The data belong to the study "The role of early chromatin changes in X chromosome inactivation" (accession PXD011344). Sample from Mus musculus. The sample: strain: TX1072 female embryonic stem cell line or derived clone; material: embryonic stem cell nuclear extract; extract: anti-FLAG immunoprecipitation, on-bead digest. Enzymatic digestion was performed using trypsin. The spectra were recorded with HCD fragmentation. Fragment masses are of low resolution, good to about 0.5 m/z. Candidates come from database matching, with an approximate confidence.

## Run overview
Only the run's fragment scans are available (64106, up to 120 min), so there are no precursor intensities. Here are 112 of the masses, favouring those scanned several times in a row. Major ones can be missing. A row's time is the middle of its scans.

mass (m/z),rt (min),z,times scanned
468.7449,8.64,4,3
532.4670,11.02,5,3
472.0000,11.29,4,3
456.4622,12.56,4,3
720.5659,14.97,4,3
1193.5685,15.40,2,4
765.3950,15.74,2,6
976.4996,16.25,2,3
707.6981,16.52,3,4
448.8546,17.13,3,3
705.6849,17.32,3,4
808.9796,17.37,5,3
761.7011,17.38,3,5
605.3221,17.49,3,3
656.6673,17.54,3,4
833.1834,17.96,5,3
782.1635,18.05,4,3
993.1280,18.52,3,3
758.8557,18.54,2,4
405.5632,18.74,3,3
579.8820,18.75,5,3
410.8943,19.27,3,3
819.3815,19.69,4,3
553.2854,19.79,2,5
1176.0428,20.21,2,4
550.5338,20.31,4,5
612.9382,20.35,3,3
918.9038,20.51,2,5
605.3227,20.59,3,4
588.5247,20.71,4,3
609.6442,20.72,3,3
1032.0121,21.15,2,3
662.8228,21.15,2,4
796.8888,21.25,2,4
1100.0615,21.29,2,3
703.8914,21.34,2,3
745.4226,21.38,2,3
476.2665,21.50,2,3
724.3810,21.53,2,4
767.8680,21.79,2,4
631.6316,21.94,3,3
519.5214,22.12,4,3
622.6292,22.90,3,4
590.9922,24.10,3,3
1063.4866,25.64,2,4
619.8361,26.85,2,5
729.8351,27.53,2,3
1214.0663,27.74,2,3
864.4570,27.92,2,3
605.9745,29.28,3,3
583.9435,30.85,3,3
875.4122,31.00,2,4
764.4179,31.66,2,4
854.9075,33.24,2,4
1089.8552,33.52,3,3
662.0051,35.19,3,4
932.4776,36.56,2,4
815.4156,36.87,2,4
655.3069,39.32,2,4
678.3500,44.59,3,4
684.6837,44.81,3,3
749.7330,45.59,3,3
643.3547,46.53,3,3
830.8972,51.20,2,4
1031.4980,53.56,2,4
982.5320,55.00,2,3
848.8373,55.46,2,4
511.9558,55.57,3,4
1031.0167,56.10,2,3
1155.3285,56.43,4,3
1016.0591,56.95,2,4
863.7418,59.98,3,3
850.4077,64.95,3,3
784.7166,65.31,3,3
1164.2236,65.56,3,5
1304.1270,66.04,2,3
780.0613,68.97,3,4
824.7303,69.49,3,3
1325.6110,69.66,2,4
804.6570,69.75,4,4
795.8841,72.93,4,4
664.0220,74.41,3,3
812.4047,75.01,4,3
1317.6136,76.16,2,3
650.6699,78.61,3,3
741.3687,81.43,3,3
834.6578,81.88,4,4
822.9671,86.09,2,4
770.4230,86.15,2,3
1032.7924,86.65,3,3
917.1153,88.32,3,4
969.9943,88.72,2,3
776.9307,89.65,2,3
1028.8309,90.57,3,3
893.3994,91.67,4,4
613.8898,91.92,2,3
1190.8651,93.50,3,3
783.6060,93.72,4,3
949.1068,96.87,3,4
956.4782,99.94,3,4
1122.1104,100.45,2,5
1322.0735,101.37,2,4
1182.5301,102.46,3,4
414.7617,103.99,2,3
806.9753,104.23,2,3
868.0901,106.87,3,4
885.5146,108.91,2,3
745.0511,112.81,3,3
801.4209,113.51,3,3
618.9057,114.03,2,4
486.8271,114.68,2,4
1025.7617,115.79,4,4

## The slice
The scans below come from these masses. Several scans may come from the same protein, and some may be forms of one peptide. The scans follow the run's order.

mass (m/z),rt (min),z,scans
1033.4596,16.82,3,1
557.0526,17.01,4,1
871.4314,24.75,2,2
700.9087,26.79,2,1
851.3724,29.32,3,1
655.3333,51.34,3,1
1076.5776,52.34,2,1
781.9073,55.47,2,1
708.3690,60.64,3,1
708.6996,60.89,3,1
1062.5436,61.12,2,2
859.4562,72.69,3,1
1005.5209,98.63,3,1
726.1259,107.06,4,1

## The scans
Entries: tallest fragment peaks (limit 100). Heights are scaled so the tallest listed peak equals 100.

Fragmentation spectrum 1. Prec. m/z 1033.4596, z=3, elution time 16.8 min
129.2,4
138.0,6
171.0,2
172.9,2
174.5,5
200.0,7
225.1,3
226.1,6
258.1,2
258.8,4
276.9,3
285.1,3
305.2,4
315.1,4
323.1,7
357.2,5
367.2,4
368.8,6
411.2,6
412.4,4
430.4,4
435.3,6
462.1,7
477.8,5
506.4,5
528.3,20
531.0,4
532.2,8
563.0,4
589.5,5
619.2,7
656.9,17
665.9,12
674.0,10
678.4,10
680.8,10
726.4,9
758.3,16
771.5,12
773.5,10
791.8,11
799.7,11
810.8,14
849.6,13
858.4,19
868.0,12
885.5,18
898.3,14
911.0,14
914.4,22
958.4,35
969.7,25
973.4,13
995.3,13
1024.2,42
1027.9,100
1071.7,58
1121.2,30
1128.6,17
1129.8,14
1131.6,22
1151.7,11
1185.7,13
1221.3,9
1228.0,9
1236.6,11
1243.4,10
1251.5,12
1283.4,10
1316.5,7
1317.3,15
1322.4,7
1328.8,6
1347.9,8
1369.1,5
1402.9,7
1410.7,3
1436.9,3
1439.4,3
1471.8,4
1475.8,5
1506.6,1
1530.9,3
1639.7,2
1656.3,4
Annotated peaks:
858.4  y10
973.4  y11 +D
1639.7  y17
1128.6  y22++
1471.8  y30++
285.1  b3 +RAG
528.3  b6 +AGD
958.4  b10
1243.4  b12 +ER
665.9  b13++ +S
1121.2  b21++
1328.8  b26++
129.2  a1
1027.9  prec-H2O+++
Call: RAGAGDEADDERSELSHVETDTEGGAGPGGR, 99%

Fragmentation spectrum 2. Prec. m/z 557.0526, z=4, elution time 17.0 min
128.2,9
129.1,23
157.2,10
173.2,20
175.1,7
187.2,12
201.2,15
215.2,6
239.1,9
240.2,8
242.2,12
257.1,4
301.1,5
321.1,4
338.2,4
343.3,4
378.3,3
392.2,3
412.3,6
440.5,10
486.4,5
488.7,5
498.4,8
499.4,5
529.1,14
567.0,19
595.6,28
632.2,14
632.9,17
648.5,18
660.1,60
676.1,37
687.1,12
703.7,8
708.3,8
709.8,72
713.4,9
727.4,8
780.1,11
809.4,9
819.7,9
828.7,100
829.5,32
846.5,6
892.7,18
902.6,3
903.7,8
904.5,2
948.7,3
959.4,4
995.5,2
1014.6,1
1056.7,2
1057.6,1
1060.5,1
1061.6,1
Annotated peaks:
321.1  y3 +SSK
392.2  y4 +A
1056.7  y10
529.1  y10++
687.1  y14++
780.1  y16++ +GE
828.7  y17++ +P
892.7  y18++ +K
595.6  y18+++
676.1  y20+++ +LQ
709.8  y21+++ +T
201.2  b2 +VT
129.1  y1-H2O
713.4  y7-NH3
819.7  y17-H2O++
173.2  a2
1057.6  y10 iso1
Call: VTLQKPGESGGDGLRPQIASSK, 99%

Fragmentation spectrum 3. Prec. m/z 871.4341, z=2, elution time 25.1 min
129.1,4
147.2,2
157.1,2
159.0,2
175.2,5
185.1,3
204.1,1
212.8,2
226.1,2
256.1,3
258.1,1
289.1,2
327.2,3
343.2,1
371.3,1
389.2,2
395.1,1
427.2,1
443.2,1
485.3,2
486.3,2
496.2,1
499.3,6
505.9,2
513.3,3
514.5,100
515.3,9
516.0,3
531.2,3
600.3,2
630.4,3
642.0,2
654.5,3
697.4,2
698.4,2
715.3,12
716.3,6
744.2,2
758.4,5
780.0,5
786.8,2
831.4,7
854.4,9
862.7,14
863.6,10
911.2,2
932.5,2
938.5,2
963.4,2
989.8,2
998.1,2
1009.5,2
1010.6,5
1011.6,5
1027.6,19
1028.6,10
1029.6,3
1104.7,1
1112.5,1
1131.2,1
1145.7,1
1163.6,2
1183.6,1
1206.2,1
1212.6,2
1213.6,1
Annotated peaks:
175.2  y1 +R
531.2  y5
630.4  y6 +V
1027.6  y10
514.5  y10++
185.1  b2 +SP
256.1  b3 +A
327.2  b4 +A
715.3  b7 +WSD
1112.5  b11
1009.5  y10-H2O
1010.6  y10-NH3
938.5  b10-H2O
862.7  prec-H2O++
716.3  b7 iso1
1028.6  y10 iso1
Call: SPAAWSDPGSRVPSATR, 99%

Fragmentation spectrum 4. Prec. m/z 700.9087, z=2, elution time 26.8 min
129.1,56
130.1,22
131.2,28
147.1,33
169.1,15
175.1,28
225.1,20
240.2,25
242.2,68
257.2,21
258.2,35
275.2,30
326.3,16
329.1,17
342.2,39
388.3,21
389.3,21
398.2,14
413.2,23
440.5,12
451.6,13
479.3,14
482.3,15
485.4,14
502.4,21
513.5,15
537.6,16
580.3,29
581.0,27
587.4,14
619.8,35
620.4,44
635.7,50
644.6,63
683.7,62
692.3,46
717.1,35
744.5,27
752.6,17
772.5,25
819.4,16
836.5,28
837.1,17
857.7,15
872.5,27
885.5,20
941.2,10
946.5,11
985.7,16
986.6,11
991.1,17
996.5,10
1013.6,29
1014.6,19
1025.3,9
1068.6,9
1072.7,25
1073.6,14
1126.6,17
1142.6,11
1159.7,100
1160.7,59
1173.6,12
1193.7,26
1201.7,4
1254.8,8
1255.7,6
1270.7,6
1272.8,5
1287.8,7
Annotated peaks:
147.1  y1 +K
275.2  y2 +Q
388.3  y3 +L
744.5  y6 +DLQ
872.5  y7 +K
985.7  y8 +L
1072.7  y9 +S
1159.7  y10 +S
580.3  y10++
1287.8  y11 +Q
644.6  y11++
242.2  b2 +IQ
329.1  b3 +S
772.5  b7
885.5  b8 +L
1013.6  b9 +Q
1126.6  b10 +L
1254.8  b11 +Q
129.1  y1-H2O
257.2  y2-H2O
258.2  y2-NH3
1142.6  y10-NH3
1270.7  y11-NH3
225.1  b2-NH3
398.2  b4-H2O
996.5  b9-NH3
692.3  prec-H2O++
986.6  y8 iso1
1014.6  b9 iso1
1073.6  y9 iso1
1160.7  y10 iso1
1255.7  b11 iso1
Call: IQSSLKDLQLQK, 99%

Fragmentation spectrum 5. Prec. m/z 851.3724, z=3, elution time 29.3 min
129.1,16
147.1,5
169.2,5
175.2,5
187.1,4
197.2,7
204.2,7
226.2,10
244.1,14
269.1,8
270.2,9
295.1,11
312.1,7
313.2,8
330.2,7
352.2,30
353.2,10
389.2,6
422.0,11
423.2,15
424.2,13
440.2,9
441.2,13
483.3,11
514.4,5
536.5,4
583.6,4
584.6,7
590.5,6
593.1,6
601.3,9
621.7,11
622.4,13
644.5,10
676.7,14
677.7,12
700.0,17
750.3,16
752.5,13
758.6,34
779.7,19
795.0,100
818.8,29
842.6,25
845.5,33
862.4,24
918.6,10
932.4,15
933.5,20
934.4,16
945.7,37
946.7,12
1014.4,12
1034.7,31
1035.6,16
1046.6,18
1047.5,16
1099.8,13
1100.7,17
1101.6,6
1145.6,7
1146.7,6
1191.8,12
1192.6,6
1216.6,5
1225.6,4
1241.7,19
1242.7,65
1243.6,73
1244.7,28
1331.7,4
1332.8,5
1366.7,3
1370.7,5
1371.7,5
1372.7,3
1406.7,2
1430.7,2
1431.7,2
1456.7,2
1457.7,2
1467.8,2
Annotated peaks: none made
Call: none found

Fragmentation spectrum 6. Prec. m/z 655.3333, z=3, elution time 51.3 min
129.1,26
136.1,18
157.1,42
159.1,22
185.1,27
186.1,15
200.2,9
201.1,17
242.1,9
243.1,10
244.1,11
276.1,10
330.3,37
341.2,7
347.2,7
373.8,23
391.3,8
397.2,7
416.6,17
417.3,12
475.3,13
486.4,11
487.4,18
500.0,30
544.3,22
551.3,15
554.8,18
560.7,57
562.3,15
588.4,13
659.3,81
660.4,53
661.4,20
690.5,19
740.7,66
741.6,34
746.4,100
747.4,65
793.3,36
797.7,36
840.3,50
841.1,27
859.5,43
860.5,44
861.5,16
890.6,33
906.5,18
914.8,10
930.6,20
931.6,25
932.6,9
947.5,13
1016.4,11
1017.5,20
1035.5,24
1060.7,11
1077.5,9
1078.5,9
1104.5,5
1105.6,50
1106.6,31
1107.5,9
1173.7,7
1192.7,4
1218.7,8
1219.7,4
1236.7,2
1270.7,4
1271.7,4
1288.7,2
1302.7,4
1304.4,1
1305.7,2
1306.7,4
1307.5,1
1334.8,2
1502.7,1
Annotated peaks:
475.3  y3 +WNR
562.3  y4 +S
659.3  y5 +P
330.3  y5++
746.4  y6 +S
373.8  y6++
859.5  y7 +I
930.6  y8 +A
1017.5  y9 +S
1104.5  y10 +S
276.1  b3 +STS
860.5  b8
947.5  b9 +S
1105.6  b11 +SA
1218.7  b12 +I
1305.7  b13 +S
157.1  y1-H2O
1288.7  b13-NH3
159.1  imm(W)
861.5  b8 iso1
1106.6  b11 iso1
1219.7  b12 iso1
Call: STSRLDSLSSAISPSWNR, 99%

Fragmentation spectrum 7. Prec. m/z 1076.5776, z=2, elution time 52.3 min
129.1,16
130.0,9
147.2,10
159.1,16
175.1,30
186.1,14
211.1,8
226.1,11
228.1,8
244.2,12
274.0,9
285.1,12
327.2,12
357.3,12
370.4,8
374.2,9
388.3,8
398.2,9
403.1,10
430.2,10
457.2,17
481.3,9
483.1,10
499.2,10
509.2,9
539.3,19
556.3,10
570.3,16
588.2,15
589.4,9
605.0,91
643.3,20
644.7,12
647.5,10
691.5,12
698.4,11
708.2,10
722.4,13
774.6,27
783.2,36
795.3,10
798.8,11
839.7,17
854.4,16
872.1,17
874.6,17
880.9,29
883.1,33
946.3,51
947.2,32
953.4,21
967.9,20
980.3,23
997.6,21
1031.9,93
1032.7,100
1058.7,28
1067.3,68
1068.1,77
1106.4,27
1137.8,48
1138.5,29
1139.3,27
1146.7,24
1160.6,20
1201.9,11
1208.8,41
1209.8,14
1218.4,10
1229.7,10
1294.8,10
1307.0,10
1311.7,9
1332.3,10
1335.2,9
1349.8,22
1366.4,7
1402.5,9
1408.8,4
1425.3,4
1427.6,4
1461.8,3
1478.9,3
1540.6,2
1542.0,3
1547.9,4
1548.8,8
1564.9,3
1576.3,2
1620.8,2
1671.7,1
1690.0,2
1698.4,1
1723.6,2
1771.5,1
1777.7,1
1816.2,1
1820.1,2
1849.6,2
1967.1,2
Annotated peaks:
175.1  y1 +R
556.3  y4 +PQR
854.4  y7 +QGL
1208.8  y11
605.0  y11++
1564.9  y15
783.2  y15++
839.7  y16++ +L
883.1  y17++ +S
997.6  y20++ +SAA
159.1  b2 +AS
388.3  b5 +SAA
588.2  b7 +SL
539.3  y4-NH3
1547.9  y15-NH3
228.1  b3-H2O
457.2  b6-H2O
570.3  b7-H2O
1408.8  b16-H2O
1067.3  prec-H2O++
1209.8  y11 iso1
Call: ASSAASLPSGDLGALQGLPQRR, 90%

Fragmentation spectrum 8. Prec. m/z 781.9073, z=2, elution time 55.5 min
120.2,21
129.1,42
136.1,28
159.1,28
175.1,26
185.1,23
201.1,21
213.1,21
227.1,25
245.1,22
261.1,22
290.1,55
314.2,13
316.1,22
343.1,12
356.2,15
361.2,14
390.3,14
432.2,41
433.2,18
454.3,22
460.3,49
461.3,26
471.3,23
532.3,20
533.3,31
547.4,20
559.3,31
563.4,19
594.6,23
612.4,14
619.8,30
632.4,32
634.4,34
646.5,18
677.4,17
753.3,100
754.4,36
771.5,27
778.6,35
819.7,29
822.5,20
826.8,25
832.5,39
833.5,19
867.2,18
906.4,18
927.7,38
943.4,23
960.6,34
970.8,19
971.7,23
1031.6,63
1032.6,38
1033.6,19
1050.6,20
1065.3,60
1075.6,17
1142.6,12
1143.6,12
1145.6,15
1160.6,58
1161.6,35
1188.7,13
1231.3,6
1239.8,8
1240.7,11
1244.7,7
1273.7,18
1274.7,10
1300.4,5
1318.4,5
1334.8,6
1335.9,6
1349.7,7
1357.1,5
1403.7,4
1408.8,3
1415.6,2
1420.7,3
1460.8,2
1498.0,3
Annotated peaks:
533.3  y4
632.4  y5 +V
832.5  y7 +SL
960.6  y8 +Q
1031.6  y9 +A
1160.6  y10 +E
1273.7  y11 +L
1420.7  y12 +F
290.1  b3 +AAF
532.3  b5 +LE
129.1  y1-H2O
1142.6  y10-H2O
1403.7  y12-NH3
120.2  imm(F)
833.5  y7 iso1
1032.6  y9 iso1
1161.6  y10 iso1
1274.7  y11 iso1
Call: AAFLEAQSLVQEEK, 99%

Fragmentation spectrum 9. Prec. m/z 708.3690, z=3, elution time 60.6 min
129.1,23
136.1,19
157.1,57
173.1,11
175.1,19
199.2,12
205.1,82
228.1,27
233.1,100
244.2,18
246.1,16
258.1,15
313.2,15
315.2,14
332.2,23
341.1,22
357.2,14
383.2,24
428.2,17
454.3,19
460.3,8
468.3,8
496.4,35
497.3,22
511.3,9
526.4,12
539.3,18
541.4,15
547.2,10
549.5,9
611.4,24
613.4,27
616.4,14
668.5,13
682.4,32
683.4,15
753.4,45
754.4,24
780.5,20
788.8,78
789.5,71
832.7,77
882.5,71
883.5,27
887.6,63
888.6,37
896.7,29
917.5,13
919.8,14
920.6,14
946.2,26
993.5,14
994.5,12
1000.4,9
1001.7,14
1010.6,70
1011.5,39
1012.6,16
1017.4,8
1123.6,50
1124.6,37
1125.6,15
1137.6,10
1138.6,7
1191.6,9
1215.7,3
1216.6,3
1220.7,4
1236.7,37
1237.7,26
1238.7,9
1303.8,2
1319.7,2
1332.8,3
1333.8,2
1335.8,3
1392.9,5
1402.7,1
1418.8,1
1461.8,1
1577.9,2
Annotated peaks:
175.1  y1 +R
246.1  y2 +A
383.2  y3 +H
496.4  y4 +I
611.4  y5 +D
682.4  y6 +A
753.4  y7 +A
882.5  y8 +E
1010.6  y9 +Q
1123.6  y10 +L
1236.7  y11 +I
1335.8  y12 +V
668.5  y12++
1392.9  y13 +G
788.8  y15++ +PS
526.4  y15+++
832.7  y16++ +S
896.7  y17++ +Q
946.2  y18++ +V
233.1  b2 +TM
332.2  b3 +V
460.3  b4 +Q
547.2  b5 +S
1000.4  b10
157.1  y1-H2O
228.1  y2-H2O
993.5  y9-NH3
1461.8  y14-H2O
205.1  a2
887.6  y17-H2O++ or b9
683.4  y6 iso1
754.4  y7 iso1
883.5  y8 iso1
1124.6  y10 iso1
1237.7  y11 iso1
Call: TMVQSPSGVILQEAADIHAR, 99%

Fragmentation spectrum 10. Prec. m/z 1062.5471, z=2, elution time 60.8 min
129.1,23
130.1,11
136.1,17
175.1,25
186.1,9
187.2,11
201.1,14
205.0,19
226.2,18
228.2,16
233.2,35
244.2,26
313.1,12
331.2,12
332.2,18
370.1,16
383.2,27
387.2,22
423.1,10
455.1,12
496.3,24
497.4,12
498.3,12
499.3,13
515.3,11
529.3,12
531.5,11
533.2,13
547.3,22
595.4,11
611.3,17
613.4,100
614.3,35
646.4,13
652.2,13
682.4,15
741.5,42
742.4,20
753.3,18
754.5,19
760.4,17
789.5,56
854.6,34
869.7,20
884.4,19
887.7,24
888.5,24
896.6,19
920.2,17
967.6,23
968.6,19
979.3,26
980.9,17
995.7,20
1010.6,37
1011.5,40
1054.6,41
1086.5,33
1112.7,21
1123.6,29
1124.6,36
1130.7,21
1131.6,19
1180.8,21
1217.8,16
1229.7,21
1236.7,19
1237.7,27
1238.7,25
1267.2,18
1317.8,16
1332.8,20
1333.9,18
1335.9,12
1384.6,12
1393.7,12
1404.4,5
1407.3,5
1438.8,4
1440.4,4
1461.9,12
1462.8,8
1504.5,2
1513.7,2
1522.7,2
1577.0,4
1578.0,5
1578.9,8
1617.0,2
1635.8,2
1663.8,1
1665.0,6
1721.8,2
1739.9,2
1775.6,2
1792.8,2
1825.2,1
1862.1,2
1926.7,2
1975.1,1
Compared with scan 9, this peptide measures about 0.99 Da heavier. Recurring here: scan 9's b3, b5, y1, y3, y4, y5, y6 and y7.
Annotated peaks:
175.1  y1 +R
383.2  y3 +HA
496.3  y4 +I
611.3  y5 +D
682.4  y6 +A
753.3  y7 +A
1011.5  y9 +Q[Deamidated]E
1124.6  y10 +L
1237.7  y11 +I
1393.7  y13 +GV
1578.0  y15 +PS
789.5  y15++
1665.0  y16 +S
1792.8  y17 +Q
233.2  b2 +TM
332.2  b3 +V
547.3  b5 +QS
1513.7  b15
228.2  y2-H2O
529.3  b5-H2O
205.0  a2
760.4  a8
1238.7  y11 iso1
Call: TMVQSPSGVILQ[Deamidated]EAADIHAR, 80%; alternatively TMVQSPSGVILQEAADIHAR via the M+1 peak, 5%

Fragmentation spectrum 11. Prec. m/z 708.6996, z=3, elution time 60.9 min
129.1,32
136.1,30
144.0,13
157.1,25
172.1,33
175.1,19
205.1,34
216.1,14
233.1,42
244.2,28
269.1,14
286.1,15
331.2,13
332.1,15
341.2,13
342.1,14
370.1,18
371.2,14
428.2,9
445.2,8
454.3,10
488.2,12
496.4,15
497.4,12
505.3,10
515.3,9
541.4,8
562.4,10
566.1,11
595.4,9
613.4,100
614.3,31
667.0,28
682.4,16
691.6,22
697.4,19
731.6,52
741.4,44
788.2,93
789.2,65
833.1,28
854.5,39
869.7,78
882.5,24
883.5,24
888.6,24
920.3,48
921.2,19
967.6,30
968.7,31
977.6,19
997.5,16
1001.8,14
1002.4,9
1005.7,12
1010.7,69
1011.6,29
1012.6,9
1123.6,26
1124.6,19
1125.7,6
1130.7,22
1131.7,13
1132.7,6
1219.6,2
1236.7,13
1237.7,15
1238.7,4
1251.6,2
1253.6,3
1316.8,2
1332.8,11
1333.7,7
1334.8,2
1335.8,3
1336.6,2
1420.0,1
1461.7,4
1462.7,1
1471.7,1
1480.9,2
Annotated peaks:
175.1  y1 +R
496.4  y4 +IHA
682.4  y6 +AD
882.5  y8 +EA
1010.7  y9 +Q
1123.6  y10 +L
562.4  y10++
1236.7  y11 +I
1335.8  y12 +V
233.1  b2 +TM
332.1  b3 +V
157.1  y1-H2O
1461.7  y14-H2O
205.1  a2
731.6  y14-H2O++ or b7
1124.6  y10 iso1
1336.6  y12 iso1
1462.7  y14-H2O iso1
Call: TMVQSPSGVILQEAADIHAR via the M+1 peak, 40%; alternatively TMVQSPSGVILQ[Deamidated]EAADIHAR, 15%
The 1 Da shift has two readings: isotope or deamidation.

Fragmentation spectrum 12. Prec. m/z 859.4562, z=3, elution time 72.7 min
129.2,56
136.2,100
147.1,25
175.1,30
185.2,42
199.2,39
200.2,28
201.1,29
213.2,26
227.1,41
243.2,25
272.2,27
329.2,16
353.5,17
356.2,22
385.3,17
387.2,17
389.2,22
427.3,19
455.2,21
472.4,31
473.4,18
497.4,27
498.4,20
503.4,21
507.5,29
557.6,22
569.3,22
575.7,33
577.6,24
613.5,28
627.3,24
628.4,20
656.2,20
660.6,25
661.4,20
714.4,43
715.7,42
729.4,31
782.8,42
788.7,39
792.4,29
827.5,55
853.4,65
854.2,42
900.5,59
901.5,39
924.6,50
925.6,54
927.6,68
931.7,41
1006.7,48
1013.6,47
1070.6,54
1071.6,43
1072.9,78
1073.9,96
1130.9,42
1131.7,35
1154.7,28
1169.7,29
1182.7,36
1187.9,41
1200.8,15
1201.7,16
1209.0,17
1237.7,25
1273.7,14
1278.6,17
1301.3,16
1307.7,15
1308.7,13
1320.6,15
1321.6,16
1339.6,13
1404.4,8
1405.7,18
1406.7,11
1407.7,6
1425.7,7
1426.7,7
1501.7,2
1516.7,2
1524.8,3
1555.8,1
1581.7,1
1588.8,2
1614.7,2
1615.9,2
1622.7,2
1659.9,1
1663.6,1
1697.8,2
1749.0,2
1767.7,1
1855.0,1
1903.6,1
Annotated peaks:
175.1  y1 +R
272.2  y2 +P
385.3  y3 +I
627.3  y5 +NQ
714.4  y6 +S
827.5  y7 +L
1013.6  y8 +W
507.5  y8++
1237.7  y10 +SH
788.7  y20+++
213.2  b2 +VL
1154.7  b10
613.5  b11++ +A
1425.7  b13 +LS
1749.0  b15 +HW
931.7  b16++ +L
185.2  a2
853.4  prec-H2O+++
Call: VLPSRLECQQALSHWLSNQIPR via the M+1 peak, 98%

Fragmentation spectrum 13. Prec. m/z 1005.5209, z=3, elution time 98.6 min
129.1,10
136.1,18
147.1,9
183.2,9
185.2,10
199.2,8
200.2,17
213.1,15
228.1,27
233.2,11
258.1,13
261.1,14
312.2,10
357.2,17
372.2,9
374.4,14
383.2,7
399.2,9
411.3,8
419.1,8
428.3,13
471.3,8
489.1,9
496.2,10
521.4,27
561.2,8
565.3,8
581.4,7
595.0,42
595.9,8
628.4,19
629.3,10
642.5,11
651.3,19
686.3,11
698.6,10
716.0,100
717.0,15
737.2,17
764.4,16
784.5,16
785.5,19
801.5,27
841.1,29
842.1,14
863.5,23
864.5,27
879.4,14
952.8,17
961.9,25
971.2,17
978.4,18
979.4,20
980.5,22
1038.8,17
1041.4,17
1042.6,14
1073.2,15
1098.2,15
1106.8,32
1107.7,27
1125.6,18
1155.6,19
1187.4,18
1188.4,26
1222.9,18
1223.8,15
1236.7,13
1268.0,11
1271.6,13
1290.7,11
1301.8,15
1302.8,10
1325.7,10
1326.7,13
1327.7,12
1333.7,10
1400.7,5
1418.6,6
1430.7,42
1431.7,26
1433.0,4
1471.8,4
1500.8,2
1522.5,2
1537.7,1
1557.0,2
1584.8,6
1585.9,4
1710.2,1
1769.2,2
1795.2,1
Annotated peaks:
147.1  y1 +K
1236.7  y11
1333.7  y12 +P
1430.7  y13 +P
716.0  y13++
228.1  b2 +NL
372.2  b6++
1041.4  b9 +AVQ
521.4  b9++
1188.4  b10 +F
595.0  b10++
1301.8  b11 +L
651.3  b11++
1471.8  b13 +LG
1584.8  b14 +L
129.1  y1-H2O
581.4  y10-H2O++
312.2  b3-NH3
200.2  a2
1557.0  a14
1302.8  b11 iso1
1431.7  y13 iso1
1585.9  b14 iso1
Call: NLTREEAVQFLLGLPPGEDMELVTQSK, 90%

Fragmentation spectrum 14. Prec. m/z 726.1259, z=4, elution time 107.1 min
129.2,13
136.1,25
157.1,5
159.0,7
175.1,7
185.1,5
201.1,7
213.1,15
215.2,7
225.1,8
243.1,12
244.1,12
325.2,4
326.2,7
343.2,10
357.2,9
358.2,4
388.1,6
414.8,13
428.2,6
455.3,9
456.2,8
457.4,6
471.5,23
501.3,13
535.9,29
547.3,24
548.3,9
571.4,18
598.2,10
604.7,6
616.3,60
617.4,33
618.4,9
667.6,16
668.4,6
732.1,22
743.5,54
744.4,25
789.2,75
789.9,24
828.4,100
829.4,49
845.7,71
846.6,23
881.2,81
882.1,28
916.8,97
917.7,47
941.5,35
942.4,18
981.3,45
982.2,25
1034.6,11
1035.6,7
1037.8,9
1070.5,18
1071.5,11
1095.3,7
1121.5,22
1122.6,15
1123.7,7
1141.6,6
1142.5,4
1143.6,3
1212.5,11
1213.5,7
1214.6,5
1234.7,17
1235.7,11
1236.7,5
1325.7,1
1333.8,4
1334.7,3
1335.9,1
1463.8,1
Annotated peaks:
175.1  y1 +R
547.3  y4 +PFQ
743.5  y6 +PV
1034.6  y8 +YK
1121.5  y9 +S
1234.7  y10 +L
1333.8  y11 +V
667.6  y11++
732.1  y12++ +E
789.2  y13++ +N
845.7  y14++ +I
881.2  y15++ +A
916.8  y16++ +A
981.3  y17++ +E
1037.8  y18++ +L
1095.3  y19++ +D
225.1  b2 +HS
388.1  b3 +Y
501.3  b4 +L
616.3  b5 +D
357.2  b6++ +P
828.4  b7 +D
414.8  b7++
941.5  b8 +L
471.5  b8++
1070.5  b9 +E
535.9  b9++
1141.6  b10 +A
571.4  b10++
1212.5  b11 +A
1325.7  b12 +I
157.1  y1-H2O
598.2  b5-H2O
136.1  imm(Y)
548.3  y4 iso1
744.4  y6 iso1
829.4  b7 iso1
942.4  b8 iso1
1035.6  y8 iso1
1071.5  b9 iso1
1122.6  y9 iso1
1142.5  b10 iso1
1213.5  b11 iso1
1235.7  y10 iso1
1334.7  y11 iso1
Call: HSYLDPDLEAAINEVLSYKPVPFQR, 99%

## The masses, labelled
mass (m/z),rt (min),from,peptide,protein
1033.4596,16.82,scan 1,RAGAGDEADDERSELSHVETDTEGGAGPGGR,Arhgap23
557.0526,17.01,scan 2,VTLQKPGESGGDGLRPQIASSK,Med1
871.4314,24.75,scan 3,SPAAWSDPGSRVPSATR,Arhgap23
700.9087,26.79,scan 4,IQSSLKDLQLQK,Dsp
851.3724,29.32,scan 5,unknown,-
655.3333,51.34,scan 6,STSRLDSLSSAISPSWNR,Myo18a
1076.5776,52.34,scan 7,ASSAASLPSGDLGALQGLPQRR,Arhgap23
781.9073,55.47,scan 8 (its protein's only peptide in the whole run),AAFLEAQSLVQEEK,Ccdc191 (rests on one peptide)
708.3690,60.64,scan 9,TMVQSPSGVILQEAADIHAR,Dsp
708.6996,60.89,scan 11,TMVQSPSGVILQEAADIHAR via the M+1 peak (only a guess),"Dsp, if the peptide is right"
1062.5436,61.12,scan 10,TMVQSPSGVILQ[Deamidated]EAADIHAR (modification uncertain),Dsp
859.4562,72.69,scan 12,VLPSRLECQQALSHWLSNQIPR via the M+1 peak,Arhgap23
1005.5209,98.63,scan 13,NLTREEAVQFLLGLPPGEDMELVTQSK,Tjp3
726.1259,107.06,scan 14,HSYLDPDLEAAINEVLSYKPVPFQR,Myo18a

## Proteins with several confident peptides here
- Scans 1, 3, 7 and 12: 4 peptides of Rho GTPase-activating protein 23 (Arhgap23, Q69ZH9). These scans cover residues 221-237, 277-298, 1259-1289 and 1452-1473 of its 1483 residues.
- Scans 4, 9 and 10: 2 peptides of Desmoplakin (Dsp, E9Q557). These scans cover residues 995-1014 and 1571-1582 of its 2883 residues. Scan 11 may belong here too.
- Scans 6 and 14: 2 peptides of Unconventional myosin-XVIIIa (Myo18a, A0A4Y5WWJ7). These scans cover residues 2125-2142 and 2217-2241 of its 2409 residues.